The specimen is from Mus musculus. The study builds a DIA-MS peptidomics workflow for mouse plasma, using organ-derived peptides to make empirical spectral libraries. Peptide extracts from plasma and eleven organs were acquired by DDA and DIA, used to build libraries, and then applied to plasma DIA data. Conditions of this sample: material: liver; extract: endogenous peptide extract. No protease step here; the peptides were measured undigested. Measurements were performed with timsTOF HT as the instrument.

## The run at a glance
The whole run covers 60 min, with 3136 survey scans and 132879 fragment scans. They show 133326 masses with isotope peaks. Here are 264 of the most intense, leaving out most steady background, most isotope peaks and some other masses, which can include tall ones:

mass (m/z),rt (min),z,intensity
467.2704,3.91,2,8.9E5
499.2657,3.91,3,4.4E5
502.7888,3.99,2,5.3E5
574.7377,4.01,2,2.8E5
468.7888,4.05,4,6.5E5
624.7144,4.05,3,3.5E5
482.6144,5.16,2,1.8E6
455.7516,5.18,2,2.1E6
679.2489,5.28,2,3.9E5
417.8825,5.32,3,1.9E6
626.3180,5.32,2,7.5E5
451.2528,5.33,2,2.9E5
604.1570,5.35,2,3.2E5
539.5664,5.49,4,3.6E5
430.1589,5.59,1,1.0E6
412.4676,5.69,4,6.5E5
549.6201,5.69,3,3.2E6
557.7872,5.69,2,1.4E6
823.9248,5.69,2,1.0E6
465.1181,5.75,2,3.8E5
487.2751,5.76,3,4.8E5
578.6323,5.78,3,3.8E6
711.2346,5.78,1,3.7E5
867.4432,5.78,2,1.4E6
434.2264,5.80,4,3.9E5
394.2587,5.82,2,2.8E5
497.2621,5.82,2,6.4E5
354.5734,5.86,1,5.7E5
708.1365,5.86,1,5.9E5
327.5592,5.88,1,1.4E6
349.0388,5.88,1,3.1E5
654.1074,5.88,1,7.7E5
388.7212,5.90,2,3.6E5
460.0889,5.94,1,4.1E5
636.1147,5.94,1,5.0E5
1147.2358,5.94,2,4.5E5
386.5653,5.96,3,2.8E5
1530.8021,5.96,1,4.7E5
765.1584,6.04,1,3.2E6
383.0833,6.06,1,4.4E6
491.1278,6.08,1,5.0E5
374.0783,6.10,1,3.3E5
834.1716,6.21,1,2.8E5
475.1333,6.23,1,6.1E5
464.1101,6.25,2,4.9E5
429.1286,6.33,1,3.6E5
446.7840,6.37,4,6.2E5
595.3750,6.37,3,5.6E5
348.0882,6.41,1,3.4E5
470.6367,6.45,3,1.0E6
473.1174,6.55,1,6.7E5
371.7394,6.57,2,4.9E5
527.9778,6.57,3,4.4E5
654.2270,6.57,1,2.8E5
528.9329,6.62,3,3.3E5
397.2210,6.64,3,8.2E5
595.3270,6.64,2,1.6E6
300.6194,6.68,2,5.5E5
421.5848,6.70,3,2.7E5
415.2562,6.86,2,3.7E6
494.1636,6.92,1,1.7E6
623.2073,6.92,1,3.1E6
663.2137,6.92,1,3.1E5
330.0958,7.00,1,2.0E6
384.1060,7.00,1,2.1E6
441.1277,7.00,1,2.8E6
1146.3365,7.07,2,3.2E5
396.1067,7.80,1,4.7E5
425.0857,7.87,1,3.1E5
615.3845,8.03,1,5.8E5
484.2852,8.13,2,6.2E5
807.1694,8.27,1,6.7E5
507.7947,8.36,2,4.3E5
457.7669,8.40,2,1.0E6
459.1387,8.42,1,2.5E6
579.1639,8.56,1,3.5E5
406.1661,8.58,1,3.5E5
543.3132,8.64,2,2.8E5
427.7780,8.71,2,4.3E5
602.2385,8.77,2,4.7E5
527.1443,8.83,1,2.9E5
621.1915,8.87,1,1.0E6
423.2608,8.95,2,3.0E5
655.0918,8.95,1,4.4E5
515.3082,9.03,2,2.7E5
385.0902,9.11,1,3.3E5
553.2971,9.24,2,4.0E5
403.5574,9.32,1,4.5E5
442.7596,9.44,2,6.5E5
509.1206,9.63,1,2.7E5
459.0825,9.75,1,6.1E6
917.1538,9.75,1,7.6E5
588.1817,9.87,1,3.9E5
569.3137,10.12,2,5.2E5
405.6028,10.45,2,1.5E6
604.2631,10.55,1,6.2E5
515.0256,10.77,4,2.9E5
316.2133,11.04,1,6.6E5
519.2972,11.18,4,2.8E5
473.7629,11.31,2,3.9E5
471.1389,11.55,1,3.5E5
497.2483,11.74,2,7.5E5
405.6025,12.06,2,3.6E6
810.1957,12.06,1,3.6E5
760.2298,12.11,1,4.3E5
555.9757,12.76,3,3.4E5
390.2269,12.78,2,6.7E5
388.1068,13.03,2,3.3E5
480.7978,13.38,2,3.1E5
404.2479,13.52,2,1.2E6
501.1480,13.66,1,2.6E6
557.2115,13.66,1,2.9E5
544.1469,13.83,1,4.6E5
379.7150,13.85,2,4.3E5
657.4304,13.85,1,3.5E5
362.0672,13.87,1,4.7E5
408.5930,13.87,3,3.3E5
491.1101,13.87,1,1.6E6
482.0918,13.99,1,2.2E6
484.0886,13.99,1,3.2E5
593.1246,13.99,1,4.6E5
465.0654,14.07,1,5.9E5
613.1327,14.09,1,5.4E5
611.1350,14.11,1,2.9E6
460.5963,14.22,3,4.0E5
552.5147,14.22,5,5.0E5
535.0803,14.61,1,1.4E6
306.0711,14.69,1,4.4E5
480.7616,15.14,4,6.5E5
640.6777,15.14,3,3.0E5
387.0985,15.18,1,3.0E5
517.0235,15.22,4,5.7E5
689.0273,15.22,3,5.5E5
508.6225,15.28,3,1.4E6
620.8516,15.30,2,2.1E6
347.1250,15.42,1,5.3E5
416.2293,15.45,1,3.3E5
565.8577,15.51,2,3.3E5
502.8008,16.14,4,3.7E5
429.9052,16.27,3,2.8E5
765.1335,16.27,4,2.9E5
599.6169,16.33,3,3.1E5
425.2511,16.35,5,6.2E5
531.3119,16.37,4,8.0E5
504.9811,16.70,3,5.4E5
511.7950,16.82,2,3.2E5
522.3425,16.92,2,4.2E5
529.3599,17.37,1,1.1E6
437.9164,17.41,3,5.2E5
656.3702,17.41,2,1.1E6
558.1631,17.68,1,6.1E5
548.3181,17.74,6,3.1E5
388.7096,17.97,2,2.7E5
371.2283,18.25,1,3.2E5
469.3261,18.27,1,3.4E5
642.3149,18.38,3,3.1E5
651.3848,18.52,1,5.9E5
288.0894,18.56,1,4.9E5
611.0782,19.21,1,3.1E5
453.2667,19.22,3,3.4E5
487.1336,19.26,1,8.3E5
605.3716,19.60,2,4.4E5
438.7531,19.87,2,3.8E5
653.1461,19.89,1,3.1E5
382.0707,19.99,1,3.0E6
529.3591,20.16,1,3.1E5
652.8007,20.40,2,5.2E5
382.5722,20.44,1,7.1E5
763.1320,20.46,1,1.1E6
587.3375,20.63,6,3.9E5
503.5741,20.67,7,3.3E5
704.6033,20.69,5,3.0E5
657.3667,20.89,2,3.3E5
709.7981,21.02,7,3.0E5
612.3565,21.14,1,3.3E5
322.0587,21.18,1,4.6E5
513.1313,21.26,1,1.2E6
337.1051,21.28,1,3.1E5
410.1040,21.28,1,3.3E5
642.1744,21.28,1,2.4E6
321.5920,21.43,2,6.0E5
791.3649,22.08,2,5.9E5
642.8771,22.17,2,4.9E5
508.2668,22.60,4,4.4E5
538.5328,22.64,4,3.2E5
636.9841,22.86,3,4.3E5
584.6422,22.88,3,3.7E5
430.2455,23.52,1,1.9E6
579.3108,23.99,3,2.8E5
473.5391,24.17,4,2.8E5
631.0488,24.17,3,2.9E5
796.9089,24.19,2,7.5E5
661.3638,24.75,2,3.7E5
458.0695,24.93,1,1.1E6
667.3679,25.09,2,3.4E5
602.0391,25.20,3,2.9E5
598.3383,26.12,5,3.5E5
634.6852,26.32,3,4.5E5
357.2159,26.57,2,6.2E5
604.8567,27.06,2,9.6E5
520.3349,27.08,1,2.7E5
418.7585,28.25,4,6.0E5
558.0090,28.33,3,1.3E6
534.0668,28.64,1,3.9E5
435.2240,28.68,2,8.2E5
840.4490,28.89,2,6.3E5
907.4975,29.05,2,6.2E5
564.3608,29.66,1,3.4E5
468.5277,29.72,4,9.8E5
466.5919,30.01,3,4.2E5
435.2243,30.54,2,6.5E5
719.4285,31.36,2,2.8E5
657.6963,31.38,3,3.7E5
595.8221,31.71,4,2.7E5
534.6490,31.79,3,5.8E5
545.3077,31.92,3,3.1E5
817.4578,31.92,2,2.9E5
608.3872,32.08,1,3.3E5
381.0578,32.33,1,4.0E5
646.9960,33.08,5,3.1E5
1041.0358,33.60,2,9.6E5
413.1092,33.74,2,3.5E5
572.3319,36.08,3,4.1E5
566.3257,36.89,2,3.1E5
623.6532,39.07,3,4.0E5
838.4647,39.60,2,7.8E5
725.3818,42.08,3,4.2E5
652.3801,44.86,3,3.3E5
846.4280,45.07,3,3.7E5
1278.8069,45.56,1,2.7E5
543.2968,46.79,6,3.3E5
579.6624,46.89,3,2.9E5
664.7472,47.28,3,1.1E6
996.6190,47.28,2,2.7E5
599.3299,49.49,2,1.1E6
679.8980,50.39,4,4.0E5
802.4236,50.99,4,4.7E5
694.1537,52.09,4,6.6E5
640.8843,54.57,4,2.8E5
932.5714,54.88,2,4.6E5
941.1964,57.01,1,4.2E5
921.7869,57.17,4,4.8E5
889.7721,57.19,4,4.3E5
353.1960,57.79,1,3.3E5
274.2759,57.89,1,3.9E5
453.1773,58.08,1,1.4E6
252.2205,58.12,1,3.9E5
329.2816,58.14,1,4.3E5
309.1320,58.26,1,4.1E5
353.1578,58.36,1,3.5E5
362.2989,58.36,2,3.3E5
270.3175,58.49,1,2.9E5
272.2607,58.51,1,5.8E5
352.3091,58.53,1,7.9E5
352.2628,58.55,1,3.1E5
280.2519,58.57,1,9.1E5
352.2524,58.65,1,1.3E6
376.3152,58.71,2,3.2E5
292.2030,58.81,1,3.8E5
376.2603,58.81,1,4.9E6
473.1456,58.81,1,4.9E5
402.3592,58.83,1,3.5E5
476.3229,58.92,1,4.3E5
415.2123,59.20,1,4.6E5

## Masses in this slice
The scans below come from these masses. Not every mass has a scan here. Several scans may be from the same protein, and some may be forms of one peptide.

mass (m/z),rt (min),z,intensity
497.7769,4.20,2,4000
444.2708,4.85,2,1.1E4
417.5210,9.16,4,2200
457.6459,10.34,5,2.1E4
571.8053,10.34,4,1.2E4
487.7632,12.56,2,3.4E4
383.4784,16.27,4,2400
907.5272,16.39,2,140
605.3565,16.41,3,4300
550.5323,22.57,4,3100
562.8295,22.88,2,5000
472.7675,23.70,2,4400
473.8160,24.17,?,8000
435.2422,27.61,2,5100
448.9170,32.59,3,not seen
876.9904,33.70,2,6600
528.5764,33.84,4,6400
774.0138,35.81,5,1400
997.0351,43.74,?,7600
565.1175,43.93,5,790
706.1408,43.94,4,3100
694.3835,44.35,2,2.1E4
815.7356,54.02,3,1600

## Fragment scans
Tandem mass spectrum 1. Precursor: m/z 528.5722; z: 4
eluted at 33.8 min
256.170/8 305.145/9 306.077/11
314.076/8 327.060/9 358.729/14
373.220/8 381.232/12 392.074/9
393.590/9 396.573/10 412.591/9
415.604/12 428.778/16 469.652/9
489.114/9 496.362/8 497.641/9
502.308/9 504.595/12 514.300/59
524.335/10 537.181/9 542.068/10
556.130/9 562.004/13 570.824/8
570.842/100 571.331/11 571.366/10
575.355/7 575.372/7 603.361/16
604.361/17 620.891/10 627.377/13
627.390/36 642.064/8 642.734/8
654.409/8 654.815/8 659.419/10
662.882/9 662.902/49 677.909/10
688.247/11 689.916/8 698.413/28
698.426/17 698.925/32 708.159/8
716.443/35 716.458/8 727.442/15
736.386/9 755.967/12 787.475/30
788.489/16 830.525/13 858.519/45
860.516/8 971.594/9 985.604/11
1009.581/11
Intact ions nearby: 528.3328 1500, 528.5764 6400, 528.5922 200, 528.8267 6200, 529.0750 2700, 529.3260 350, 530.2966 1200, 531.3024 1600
Candidate: LRYGLLAAILGDKTTKKLH [90%]
Annotation: y6 (727.442) | y9^2+ (514.300) | y10^2+ (570.842) | y11^2+ (627.377) | y12^2+ (662.902) | y13^2+ (698.413) | b5 (603.361) | b6 (716.443) | b6^2+ (358.729) | b7 (787.475) | b8 (858.519) | b9 (971.594) | b11^2+ (571.366) | y9-H2O (1009.581) | y13-NH3^2+ (689.916) | b6-H2O (698.426) | a8 (830.525)

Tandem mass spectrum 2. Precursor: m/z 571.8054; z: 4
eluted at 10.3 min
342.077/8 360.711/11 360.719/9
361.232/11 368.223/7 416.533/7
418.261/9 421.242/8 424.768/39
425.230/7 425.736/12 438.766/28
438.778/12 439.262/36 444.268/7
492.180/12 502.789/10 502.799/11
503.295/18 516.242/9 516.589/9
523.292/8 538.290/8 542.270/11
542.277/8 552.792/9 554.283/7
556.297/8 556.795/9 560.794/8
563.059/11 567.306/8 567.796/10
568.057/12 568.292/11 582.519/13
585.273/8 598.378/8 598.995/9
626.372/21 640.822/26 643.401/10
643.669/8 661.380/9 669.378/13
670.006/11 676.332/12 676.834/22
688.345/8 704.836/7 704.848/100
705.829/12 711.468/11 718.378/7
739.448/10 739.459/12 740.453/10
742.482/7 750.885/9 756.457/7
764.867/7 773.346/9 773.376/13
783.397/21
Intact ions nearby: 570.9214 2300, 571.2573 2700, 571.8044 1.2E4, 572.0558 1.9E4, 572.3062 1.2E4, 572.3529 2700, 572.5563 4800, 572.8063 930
Candidate: AQRAKALHGAQTSDEERFLR [90%]
Annotation: y5^2+ (360.711) | y6^2+ (425.230) | y10^2+ (640.822) | y11^2+ (676.332) | y12^2+ (704.848) | y13^2+ (773.376) | y17^3+ (643.669) | b6 (626.372) | b7 (739.459) | b8^2+ (438.766) | b10^2+ (502.789) | b14^2+ (718.378) | y13-NH3^2+ (764.867) | b7-H2O^2+ (361.232) | a6 (598.378) | a7 (711.468) | prec-H2O^4+ (567.306)

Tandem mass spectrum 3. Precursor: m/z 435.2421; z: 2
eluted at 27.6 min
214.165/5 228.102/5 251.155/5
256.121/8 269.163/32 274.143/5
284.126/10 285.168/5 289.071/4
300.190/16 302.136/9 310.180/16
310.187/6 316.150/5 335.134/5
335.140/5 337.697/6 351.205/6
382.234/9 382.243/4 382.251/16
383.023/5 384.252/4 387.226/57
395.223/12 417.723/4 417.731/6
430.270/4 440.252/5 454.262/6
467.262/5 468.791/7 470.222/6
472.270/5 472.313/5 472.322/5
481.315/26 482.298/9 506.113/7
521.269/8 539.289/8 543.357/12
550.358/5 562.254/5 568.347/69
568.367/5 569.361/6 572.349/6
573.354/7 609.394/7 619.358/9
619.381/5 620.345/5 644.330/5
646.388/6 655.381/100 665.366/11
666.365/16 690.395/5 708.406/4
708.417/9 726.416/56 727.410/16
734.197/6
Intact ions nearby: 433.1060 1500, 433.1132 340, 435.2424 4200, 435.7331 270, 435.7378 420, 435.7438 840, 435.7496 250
Candidate: [+42.0106]-TASSVLLH [99%]
Annotation: y2 (269.163) | y3 (382.243) | y4 (481.315) | y5 (568.347) | y6 (655.381) | y7 (726.416) | b3 (302.136) | y7-H2O (708.406) | b3-H2O (284.126) | b5-H2O (470.222) | a3 (274.143) | int SVL (300.190) | int SSVL (387.226)

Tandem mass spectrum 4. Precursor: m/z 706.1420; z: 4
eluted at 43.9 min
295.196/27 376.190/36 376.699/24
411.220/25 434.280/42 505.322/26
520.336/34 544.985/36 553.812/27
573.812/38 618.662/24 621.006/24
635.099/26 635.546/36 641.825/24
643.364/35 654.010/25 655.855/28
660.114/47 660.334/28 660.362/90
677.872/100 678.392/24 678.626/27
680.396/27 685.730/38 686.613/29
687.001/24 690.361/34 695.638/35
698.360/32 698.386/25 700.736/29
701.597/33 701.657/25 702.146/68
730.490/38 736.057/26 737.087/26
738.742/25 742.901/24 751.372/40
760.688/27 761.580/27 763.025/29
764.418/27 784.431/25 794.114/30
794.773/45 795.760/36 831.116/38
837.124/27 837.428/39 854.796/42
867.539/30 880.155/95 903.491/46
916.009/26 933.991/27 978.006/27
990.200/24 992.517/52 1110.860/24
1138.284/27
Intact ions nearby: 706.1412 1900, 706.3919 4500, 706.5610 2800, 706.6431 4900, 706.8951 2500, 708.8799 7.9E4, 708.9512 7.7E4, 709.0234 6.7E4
Candidate: LAKEGDHLQISKEWFTAHIIPFLK [90%]
Annotation: y6 (730.490) | y7 (867.539) | y7^2+ (434.280) | y20^3+ (794.114) | y21^3+ (837.124) | y22^4+ (660.114) | y23^3+ (903.491) | y23^4+ (677.872) | b7 (751.372) | b7^2+ (376.190) | b9 (992.517) | b17^2+ (978.006) | b22^3+ (854.796) | y11-NH3^2+ (678.392) | y12-NH3^2+ (742.901) | b16-NH3^2+ (933.991) | y22^4+ 13C (660.362)

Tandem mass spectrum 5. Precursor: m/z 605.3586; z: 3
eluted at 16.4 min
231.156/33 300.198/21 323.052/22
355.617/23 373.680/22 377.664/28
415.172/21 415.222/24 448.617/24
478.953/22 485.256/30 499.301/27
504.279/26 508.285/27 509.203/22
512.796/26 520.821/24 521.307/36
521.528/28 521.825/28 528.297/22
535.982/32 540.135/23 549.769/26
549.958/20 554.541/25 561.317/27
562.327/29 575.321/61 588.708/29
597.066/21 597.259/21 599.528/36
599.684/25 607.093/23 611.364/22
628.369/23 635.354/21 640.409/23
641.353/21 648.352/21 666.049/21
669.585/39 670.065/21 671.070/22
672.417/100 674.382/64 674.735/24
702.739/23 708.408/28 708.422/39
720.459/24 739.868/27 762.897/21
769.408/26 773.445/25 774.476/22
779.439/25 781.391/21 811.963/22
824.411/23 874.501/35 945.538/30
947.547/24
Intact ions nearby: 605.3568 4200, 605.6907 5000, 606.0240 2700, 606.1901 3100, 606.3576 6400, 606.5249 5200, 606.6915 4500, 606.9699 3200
Candidate: KSQGKVLQATVVAVGSGGK [90%]
Annotation: y6 (504.279) | y7 (575.321) | y8 (674.382) | y9 (773.445) | y10 (874.501) | y11 (945.538) | b6 (628.369) | b10^2+ (521.307) | y12-H2O^2+ (528.297) | b10-NH3^2+ (512.796) | b11-NH3^2+ (562.327) | b12-H2O^2+ (611.364) | prec-NH3^3+ (599.684)

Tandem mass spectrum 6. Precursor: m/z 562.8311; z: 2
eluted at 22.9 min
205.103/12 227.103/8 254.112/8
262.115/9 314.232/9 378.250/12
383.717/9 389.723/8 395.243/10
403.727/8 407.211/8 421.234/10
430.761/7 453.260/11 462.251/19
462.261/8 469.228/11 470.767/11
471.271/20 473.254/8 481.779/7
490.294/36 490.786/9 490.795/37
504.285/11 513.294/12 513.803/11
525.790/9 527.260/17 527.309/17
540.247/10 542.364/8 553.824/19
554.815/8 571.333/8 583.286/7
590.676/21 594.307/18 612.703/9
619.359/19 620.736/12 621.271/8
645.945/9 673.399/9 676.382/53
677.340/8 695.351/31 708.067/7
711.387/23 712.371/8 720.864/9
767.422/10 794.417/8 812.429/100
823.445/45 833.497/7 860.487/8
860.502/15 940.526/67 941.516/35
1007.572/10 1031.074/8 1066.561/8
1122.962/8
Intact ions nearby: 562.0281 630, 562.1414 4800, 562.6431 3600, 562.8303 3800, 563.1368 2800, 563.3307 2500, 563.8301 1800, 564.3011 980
Candidate: AIKTKNFGFV [99%]
Annotation: y5 (583.286) | y6 (711.387) | y7 (812.429) | y8 (940.526) | y8^2+ (470.767) | y9^2+ (527.309) | b5 (542.364) | b8 (860.502) | b8^2+ (430.761) | b9 (1007.572) | b9^2+ (504.285) | y7-H2O (794.417) | y8-NH3^2+ (462.251) | prec-H2O^2+ (553.824)

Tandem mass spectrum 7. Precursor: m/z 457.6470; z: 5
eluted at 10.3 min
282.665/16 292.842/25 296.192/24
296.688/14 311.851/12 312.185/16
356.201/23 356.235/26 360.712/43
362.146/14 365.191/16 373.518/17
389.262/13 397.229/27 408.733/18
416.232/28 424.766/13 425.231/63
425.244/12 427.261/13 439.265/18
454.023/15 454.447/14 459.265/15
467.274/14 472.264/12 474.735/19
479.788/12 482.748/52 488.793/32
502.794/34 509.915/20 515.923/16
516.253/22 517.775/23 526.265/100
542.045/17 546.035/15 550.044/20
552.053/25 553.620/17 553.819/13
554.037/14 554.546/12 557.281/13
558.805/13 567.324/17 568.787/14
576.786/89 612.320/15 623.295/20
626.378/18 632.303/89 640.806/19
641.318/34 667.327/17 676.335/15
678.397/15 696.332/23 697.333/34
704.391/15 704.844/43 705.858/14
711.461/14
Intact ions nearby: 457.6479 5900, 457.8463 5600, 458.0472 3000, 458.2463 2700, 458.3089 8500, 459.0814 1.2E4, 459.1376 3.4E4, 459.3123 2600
Same neutral mass as scan 2, in a different charge state and at about the same time. Shared peaks include that scan's b6, b10^2+, y5^2+, y6^2+, y11^2+ and y12^2+.
Candidate: AQRAKALHGAQTSDEERFLR [99%]
Annotation: y4^2+ (296.192) | y5^2+ (360.712) | y6^2+ (425.231) | y7^2+ (482.748) | y8^2+ (526.265) | y9^2+ (576.786) | y10^2+ (640.806) | y11^2+ (676.335) | y12^2+ (704.844) | y13^3+ (515.923) | y14^3+ (553.620) | b3 (356.201) | b6 (626.378) | b8^3+ (292.842) | b9^2+ (467.274) | b9^3+ (311.851) | b10^2+ (502.794) | y6-H2O^2+ (416.232) | y10-NH3^2+ (632.303) | y11-H2O^2+ (667.327) | y12-NH3^2+ (696.332) | y13^3+ 13C (516.253)

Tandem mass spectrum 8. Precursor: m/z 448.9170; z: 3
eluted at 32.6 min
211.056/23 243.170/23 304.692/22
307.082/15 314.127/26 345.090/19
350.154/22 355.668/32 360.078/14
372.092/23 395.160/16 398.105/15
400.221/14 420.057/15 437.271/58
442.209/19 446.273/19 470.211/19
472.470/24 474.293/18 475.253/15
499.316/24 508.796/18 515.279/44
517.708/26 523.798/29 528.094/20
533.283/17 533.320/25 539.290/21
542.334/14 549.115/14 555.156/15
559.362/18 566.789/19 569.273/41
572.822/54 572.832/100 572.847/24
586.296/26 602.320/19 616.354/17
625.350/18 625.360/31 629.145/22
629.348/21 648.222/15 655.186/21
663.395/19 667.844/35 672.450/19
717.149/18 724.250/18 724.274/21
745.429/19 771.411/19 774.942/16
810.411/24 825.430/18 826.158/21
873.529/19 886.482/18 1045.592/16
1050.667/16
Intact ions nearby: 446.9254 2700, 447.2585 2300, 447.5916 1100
Candidate: AEVGDKWIWLK [95%]
Annotation: y3 (446.273) | y4 (559.362) | y5 (745.429) | y6 (873.529) | y6^2+ (437.271) | y8 (1045.592) | y9^2+ (572.832) | y2-NH3 (243.170) | y4-NH3 (542.334)

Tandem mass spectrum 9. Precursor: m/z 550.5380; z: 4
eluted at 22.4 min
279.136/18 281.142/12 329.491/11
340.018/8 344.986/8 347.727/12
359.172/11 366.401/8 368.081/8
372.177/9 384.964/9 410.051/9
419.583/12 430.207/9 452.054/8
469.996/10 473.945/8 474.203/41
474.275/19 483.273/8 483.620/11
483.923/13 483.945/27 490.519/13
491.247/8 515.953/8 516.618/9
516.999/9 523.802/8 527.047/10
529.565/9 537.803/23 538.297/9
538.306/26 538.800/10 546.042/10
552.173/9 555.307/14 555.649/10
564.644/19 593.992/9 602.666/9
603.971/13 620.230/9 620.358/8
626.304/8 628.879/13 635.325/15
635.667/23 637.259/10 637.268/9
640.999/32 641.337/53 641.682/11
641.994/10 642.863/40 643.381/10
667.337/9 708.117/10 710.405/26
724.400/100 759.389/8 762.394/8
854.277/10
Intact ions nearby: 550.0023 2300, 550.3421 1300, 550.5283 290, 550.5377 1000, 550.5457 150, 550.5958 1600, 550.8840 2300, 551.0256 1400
Candidate: GKRVPRDAGHPLYPFNDPY [90%]
Annotation: y2 (279.136) | b6^2+ (347.727) | b10^2+ (537.803) | b12^2+ (642.863) | b13^2+ (724.400) | b13^3+ (483.273) | b15^3+ (564.644) | b16^3+ (602.666) | b17^3+ (640.999) | y5-H2O (637.259) | int PFN (359.172) | b10^2+ 13C (538.306) | b17^3+ 13C (641.337)

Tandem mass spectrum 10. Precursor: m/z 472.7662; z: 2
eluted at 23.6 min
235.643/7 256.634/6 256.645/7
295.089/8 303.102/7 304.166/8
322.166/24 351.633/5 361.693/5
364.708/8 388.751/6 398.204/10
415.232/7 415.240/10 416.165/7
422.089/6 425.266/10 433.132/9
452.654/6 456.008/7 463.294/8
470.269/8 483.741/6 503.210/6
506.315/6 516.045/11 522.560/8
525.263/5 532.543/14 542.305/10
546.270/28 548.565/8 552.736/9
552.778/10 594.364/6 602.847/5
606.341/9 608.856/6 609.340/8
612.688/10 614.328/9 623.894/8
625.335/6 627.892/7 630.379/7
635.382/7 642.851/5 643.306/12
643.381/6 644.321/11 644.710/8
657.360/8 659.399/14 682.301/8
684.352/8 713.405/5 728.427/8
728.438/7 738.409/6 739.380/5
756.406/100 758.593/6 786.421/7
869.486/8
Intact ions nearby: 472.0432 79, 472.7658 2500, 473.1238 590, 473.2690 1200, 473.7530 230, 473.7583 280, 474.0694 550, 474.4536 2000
Candidate: TGQKMPLIG [99%]
Annotation: b4 (415.232) | b5 (546.270) | b6^2+ (322.166) | b7 (756.406) | b8 (869.486) | b4-NH3 (398.204) | b7-NH3 (739.380)

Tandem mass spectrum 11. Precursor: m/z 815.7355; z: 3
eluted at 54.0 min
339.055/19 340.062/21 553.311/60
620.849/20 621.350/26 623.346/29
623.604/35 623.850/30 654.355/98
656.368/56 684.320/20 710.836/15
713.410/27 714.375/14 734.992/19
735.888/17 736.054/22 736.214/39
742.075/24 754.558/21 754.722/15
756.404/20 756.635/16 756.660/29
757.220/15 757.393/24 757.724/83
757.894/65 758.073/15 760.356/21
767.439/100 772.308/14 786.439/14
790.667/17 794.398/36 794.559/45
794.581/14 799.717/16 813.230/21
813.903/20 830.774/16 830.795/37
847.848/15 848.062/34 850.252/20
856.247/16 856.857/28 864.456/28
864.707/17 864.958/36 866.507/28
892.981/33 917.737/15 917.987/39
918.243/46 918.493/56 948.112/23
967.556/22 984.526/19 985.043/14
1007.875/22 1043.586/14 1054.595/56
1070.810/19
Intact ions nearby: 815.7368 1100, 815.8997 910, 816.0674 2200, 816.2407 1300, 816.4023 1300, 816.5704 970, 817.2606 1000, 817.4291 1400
Candidate: no reliable match

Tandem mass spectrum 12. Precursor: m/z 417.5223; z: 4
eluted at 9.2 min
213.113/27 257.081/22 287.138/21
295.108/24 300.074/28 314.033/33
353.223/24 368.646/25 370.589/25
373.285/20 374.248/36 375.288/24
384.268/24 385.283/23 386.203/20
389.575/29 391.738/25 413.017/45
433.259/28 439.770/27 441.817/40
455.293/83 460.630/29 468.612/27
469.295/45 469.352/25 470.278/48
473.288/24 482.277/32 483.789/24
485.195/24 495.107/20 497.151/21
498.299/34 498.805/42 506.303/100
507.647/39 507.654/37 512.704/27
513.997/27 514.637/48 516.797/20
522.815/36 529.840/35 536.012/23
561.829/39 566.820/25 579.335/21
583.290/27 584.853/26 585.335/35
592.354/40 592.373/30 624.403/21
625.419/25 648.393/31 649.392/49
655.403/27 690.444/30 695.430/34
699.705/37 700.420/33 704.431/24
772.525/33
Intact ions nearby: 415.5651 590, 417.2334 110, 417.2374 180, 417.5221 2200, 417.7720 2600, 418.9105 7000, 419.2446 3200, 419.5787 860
Candidate: VRKLKFHEQKLLK [60%] / something unlisted [40%]
Annotation: y3 (373.285) | b3 (384.268) | b6 (772.525) | b7^2+ (455.293) | b11^2+ (704.431) | b12^3+ (507.654) | b11-H2O^2+ (695.430) | prec-H2O^4+ (413.017)

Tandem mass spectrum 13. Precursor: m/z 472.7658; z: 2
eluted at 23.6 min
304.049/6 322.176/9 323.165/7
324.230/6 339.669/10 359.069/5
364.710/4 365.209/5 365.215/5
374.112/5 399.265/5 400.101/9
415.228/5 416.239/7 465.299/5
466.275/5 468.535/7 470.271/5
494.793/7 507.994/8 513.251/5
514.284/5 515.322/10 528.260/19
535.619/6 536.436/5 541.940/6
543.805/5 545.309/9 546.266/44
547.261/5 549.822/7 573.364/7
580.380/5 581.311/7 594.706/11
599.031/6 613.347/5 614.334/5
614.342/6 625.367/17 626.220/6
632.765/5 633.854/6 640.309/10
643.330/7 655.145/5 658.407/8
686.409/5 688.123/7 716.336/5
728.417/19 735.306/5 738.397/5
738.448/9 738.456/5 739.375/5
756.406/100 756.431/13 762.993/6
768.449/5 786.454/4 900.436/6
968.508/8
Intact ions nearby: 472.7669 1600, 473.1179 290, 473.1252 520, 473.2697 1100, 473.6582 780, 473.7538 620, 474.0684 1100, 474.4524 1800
The same precursor as scan 10 and at about the same time. The peaks in common include that scan's b4, b5 and b7.
Candidate: TGQKMPLIG [99%]
Annotation: y4 (399.265) | y6 (658.407) | y7 (786.454) | b4 (415.228) | b5 (546.266) | b6 (643.330) | b7 (756.406) | b5-H2O (528.260) | b7-H2O (738.397) | b7-NH3 (739.375) | a7 (728.417) | int PLI (324.230)

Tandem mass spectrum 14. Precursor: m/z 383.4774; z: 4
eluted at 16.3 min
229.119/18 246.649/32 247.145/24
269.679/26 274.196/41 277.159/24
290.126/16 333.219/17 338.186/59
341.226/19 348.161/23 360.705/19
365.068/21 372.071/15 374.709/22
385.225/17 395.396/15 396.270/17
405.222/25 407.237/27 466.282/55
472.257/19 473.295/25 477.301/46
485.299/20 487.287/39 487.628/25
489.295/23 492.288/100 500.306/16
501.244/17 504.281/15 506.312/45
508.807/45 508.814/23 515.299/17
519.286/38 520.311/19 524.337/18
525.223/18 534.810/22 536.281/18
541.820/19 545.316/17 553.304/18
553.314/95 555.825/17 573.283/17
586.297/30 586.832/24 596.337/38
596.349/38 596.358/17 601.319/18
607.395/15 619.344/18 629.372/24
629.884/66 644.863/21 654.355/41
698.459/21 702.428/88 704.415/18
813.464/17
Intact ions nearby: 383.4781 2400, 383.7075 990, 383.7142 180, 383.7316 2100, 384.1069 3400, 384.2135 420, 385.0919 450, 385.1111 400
Candidate: ALRSSTGRPIAFVR [90%]
Annotation: y4 (492.288) | y4^2+ (246.649) | y6 (702.428) | y9^2+ (508.807) | y13^3+ (487.287) | b3 (341.226) | b5 (515.299) | b8^3+ (277.159) | b10^2+ (520.311) | b11^2+ (555.825) | y11-H2O^2+ (586.832)

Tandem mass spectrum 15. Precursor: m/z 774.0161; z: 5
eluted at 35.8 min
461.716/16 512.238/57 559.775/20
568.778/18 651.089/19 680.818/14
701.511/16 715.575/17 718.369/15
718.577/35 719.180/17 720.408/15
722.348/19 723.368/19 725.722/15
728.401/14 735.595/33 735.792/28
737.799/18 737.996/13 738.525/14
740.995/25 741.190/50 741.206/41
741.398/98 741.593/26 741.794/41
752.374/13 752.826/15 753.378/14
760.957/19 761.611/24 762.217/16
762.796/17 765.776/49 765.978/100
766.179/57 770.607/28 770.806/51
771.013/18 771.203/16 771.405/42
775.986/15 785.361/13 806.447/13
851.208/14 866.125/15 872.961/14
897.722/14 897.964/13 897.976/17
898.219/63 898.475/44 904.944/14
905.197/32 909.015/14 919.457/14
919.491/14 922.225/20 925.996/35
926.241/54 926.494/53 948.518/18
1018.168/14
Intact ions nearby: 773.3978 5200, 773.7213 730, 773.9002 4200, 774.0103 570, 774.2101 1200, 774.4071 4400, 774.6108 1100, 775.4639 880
Candidate: unidentified

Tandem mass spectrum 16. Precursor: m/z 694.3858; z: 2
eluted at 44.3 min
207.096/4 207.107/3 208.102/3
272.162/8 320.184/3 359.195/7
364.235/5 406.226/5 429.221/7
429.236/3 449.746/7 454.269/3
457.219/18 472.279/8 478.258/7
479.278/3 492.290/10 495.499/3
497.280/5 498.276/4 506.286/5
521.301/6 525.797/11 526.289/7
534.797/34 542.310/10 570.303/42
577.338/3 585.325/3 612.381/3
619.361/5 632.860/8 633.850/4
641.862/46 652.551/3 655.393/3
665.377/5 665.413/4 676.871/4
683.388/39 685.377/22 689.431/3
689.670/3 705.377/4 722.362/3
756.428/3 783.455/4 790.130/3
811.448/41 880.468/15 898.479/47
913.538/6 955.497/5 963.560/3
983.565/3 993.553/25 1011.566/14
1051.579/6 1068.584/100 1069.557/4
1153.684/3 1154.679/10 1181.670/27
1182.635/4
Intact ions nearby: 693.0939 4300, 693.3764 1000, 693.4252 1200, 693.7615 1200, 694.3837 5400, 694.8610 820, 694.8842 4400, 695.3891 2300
Candidate: ATFHLLQSLGITS [99%]
Annotation: y2 (207.096) | y3 (320.184) | y7 (705.377) | b4 (457.219) | b5 (570.303) | b6 (683.388) | b7 (811.448) | b7^2+ (406.226) | b8 (898.479) | b8^2+ (449.746) | b9 (1011.566) | b9^2+ (506.286) | b10 (1068.584) | b10^2+ (534.797) | b11 (1181.670) | b12^2+ (641.862) | y4-H2O (359.195) | y5-H2O (472.279) | y9-H2O (913.538) | y10-NH3 (1051.579) | b6-H2O (665.377) | b8-H2O (880.468) | b9-H2O (993.553) | b9-H2O^2+ (497.280) | b10-H2O^2+ (525.797) | b10-NH3^2+ (526.289) | b12-H2O^2+ (632.860) | a5 (542.310) | a6 (655.393) | a7 (783.455) | a9 (983.565) | prec-H2O^2+ (685.377) | int GIT (272.162) | int HLL (364.235) | int HLLQ (492.290)

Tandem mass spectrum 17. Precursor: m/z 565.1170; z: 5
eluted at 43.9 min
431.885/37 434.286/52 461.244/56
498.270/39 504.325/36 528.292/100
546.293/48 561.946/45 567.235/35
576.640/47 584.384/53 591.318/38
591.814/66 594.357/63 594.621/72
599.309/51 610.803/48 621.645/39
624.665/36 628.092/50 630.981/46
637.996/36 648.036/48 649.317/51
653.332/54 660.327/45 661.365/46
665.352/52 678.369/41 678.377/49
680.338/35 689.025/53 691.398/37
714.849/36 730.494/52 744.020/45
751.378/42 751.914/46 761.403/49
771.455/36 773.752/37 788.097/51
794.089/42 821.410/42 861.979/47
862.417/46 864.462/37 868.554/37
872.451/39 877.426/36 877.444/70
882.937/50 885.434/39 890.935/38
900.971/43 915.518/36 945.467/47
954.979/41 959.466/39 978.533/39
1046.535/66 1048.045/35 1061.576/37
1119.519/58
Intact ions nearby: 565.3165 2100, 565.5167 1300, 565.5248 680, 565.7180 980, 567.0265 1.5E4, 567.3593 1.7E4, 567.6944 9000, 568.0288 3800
Same neutral mass as scan 4, at another charge and at about the same time. Shared peaks include scan 4's b7, y6 and y7^2+.
Candidate: LAKEGDHLQISKEWFTAHIIPFLK [90%]
Annotation: y4 (504.325) | y6 (730.494) | y7^2+ (434.286) | y15^2+ (915.518) | y20^3+ (794.089) | y22^5+ (528.292) | b7 (751.378) | b8 (864.462) | b18^2+ (1046.535) | y11-NH3^2+ (678.377)

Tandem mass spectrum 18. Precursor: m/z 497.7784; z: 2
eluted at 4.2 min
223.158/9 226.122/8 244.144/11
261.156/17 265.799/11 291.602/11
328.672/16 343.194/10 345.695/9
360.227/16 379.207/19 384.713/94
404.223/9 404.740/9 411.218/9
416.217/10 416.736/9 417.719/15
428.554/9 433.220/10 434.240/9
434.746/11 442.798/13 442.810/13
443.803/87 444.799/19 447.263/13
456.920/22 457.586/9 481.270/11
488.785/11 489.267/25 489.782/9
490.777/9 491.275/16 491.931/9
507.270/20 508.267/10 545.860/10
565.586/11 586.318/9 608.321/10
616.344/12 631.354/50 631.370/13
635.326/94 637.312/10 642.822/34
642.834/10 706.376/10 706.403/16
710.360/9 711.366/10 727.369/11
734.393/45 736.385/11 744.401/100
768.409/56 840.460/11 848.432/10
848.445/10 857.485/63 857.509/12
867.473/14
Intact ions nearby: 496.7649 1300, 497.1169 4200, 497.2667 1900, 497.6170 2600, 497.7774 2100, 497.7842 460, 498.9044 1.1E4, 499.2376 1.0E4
Candidate: HIQQQVNK [99%]
Annotation: y2 (261.156) | y3 (360.227) | y5 (616.344) | y6 (744.401) | y7 (857.485) | b3 (379.207) | b4 (507.270) | b5 (635.326) | b6 (734.393) | b7 (848.432) | y3-NH3 (343.194) | y6-NH3 (727.369) | y7-NH3 (840.460) | b7-NH3^2+ (416.217) | a2 (223.158) | a6 (706.403) | prec-NH3^2+ (489.267)

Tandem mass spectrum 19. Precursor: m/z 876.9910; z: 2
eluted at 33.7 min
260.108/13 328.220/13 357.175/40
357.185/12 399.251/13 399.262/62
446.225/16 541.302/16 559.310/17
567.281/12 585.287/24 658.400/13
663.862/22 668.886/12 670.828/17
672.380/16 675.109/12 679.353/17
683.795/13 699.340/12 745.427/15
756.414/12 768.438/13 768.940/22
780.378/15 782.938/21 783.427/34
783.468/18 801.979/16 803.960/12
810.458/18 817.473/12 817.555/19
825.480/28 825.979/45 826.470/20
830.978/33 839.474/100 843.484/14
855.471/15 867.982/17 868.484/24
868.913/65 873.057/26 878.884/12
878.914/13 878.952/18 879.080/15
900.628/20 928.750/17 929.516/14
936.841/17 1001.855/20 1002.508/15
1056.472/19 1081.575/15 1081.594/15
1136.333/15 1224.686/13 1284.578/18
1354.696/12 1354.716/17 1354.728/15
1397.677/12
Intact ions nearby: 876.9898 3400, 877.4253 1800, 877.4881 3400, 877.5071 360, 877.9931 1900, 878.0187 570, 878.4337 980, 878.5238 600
Compared with scan 13, the neutral mass is about 808.45 Da heavier. Shared peaks include scan 13's y4 and y6. Moved by the same mass: scan 13's b5 to 1354.716 (b13 here).
Candidate: TASSVLLHTGQKMPLIG [99%]
Annotation: y4 (399.262) | y6 (658.400) | y8 (843.484) | y10 (1081.575) | y10^2+ (541.302) | y16^2+ (826.470) | b5 (446.225) | b6 (559.310) | b7 (672.380) | b13 (1354.716) | b15^2+ (782.938) | b16^2+ (839.474) | y16-H2O^2+ (817.473) | prec-H2O^2+ (867.982) | prec-NH3^2+ (868.484)

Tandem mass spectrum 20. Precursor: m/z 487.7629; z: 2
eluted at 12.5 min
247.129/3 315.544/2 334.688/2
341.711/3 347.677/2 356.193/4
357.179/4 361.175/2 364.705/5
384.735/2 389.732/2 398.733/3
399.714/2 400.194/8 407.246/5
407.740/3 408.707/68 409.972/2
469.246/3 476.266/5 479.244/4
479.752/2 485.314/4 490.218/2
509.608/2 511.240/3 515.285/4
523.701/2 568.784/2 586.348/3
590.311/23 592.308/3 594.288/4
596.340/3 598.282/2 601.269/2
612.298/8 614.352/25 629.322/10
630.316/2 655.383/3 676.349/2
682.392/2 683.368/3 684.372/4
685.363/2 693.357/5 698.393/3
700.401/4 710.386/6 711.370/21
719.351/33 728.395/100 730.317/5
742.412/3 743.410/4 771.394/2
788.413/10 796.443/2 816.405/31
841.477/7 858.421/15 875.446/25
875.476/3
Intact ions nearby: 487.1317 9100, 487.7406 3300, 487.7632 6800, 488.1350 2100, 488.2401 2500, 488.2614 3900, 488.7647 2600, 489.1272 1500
Candidate: VSKGLENID [99%]
Annotation: y2 (247.129) | y3 (361.175) | y4 (490.218) | y7 (788.413) | y8 (875.446) | b5 (485.314) | b6 (614.352) | b7 (728.395) | b7^2+ (364.705) | b8 (841.477) | y7-NH3 (771.394) | y8-NH3 (858.421) | b6-H2O (596.340) | b7-H2O (710.386) | b7-NH3 (711.370) | b7-NH3^2+ (356.193) | a7 (700.401) | prec-NH3^2+ (479.244) | int LEN (357.179)

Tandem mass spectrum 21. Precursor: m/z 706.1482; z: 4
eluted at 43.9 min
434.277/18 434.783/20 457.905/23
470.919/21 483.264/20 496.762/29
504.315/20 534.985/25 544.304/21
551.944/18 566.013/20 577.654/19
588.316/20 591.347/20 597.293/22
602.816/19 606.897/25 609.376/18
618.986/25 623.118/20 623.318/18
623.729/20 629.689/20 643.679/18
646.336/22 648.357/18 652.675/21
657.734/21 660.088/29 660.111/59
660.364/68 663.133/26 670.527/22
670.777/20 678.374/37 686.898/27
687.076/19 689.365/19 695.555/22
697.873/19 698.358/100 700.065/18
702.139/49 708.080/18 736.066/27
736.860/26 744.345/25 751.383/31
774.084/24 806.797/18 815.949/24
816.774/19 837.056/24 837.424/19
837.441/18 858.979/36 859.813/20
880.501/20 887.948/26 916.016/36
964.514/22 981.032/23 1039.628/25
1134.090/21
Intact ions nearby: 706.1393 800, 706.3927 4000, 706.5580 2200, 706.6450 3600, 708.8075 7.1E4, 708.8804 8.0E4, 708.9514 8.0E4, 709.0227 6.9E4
Same neutral mass as scan 17, at another charge and at about the same time. Shared peaks include that scan's b7, y4 and y7^2+.
Candidate: LAKEGDHLQISKEWFTAHIIPFLK [90%]
Annotation: y4 (504.315) | y7^2+ (434.277) | y9 (1039.628) | y11^2+ (686.898) | y14^2+ (858.979) | y22^4+ (660.111) | b7 (751.383) | b9^2+ (496.762) | y11-NH3^2+ (678.374) | b6-NH3 (597.293) | b10-H2O^2+ (544.304) | b11-NH3^2+ (588.316) | y22^4+ 13C (660.364)

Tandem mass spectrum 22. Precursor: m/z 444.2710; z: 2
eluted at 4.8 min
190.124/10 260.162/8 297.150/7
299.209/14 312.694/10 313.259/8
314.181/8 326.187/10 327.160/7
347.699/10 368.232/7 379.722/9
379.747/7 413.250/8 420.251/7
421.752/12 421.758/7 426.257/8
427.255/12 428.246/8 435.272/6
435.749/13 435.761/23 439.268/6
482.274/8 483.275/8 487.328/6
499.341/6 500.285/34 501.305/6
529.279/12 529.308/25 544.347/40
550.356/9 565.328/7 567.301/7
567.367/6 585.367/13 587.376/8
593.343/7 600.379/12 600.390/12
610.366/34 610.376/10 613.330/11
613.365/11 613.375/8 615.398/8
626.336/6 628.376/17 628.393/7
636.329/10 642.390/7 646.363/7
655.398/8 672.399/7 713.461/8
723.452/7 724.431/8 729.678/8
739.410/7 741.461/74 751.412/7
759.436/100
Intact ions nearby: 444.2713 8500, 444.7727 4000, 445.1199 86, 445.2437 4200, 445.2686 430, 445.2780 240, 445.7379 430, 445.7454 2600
Candidate: KSQGKVLQ [99%]
Annotation: y2 (260.162) | y4 (487.328) | y5 (544.347) | y6 (672.399) | y7 (759.436) | b5 (529.308) | b6 (628.376) | b7 (741.461) | b3-H2O (326.187) | b3-NH3 (327.160) | b6-H2O (610.366) | b7-H2O (723.452) | b7-NH3 (724.431) | a6 (600.379) | prec-H2O^2+ (435.272) | prec-NH3^2+ (435.761) | int QGK (314.181) | int QGKV (413.250)

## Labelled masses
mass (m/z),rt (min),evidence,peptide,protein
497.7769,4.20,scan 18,HIQQQVNK,Sec24a
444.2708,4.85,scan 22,KSQGKVLQ,Hspe1
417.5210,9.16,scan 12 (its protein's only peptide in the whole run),VRKLKFHEQKLLK (uncertain),"Imp3, if the peptide is right (rests on one peptide)"
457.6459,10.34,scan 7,AQRAKALHGAQTSDEERFLR,Slirp
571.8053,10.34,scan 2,AQRAKALHGAQTSDEERFLR,Slirp
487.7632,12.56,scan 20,VSKGLENID,Ndufa1
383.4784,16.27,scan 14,ALRSSTGRPIAFVR,Slirp
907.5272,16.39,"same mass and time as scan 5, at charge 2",KSQGKVLQATVVAVGSGGK,Hspe1
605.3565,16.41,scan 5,KSQGKVLQATVVAVGSGGK,Hspe1
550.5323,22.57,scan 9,GKRVPRDAGHPLYPFNDPY,Akr1a1
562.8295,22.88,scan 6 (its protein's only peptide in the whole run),AIKTKNFGFV,Ubr5 (rests on one peptide)
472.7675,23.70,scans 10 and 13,TGQKMPLIG,Akr1a1
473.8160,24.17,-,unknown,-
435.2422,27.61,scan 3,[+42.0106]-TASSVLLH,Akr1a1
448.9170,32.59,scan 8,AEVGDKWIWLK,Ndufa10
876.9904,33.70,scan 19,TASSVLLHTGQKMPLIG,Akr1a1
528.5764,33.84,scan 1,LRYGLLAAILGDKTTKKLH,Ndufa10
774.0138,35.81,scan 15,unknown,-
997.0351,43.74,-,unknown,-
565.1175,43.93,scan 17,LAKEGDHLQISKEWFTAHIIPFLK,Ppt1
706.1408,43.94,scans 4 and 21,LAKEGDHLQISKEWFTAHIIPFLK,Ppt1
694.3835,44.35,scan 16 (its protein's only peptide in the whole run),ATFHLLQSLGITS,Entpd5 (rests on one peptide)
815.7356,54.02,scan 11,unknown,-

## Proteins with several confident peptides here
- Scans 1 and 8: 2 peptides of NADH dehydrogenase [ubiquinone] 1 alpha subcomplex subunit 10, mitochondrial (Ndufa10, Q99LC3). These scans cover residues 36-54 and 345-355 of its 355 residues.
- Scans 2, 7 and 14: 2 peptides of SRA stem-loop-interacting RNA-binding protein, mitochondrial (Slirp, Q9D8T7). These scans cover residues 11-24 and 93-112 of its 112 residues.
- Scans 3, 9, 10, 13 and 19: 4 peptides of Aldo-keto reductase family 1 member A1 (Akr1a1, Q9JII6). These scans cover residues 2-18 and 307-325 of its 325 residues.
- Scans 5 and 22: 2 peptides of 10 kDa heat shock protein, mitochondrial (Hspe1, Q64433). These scans cover residues 36-54 of its 102 residues.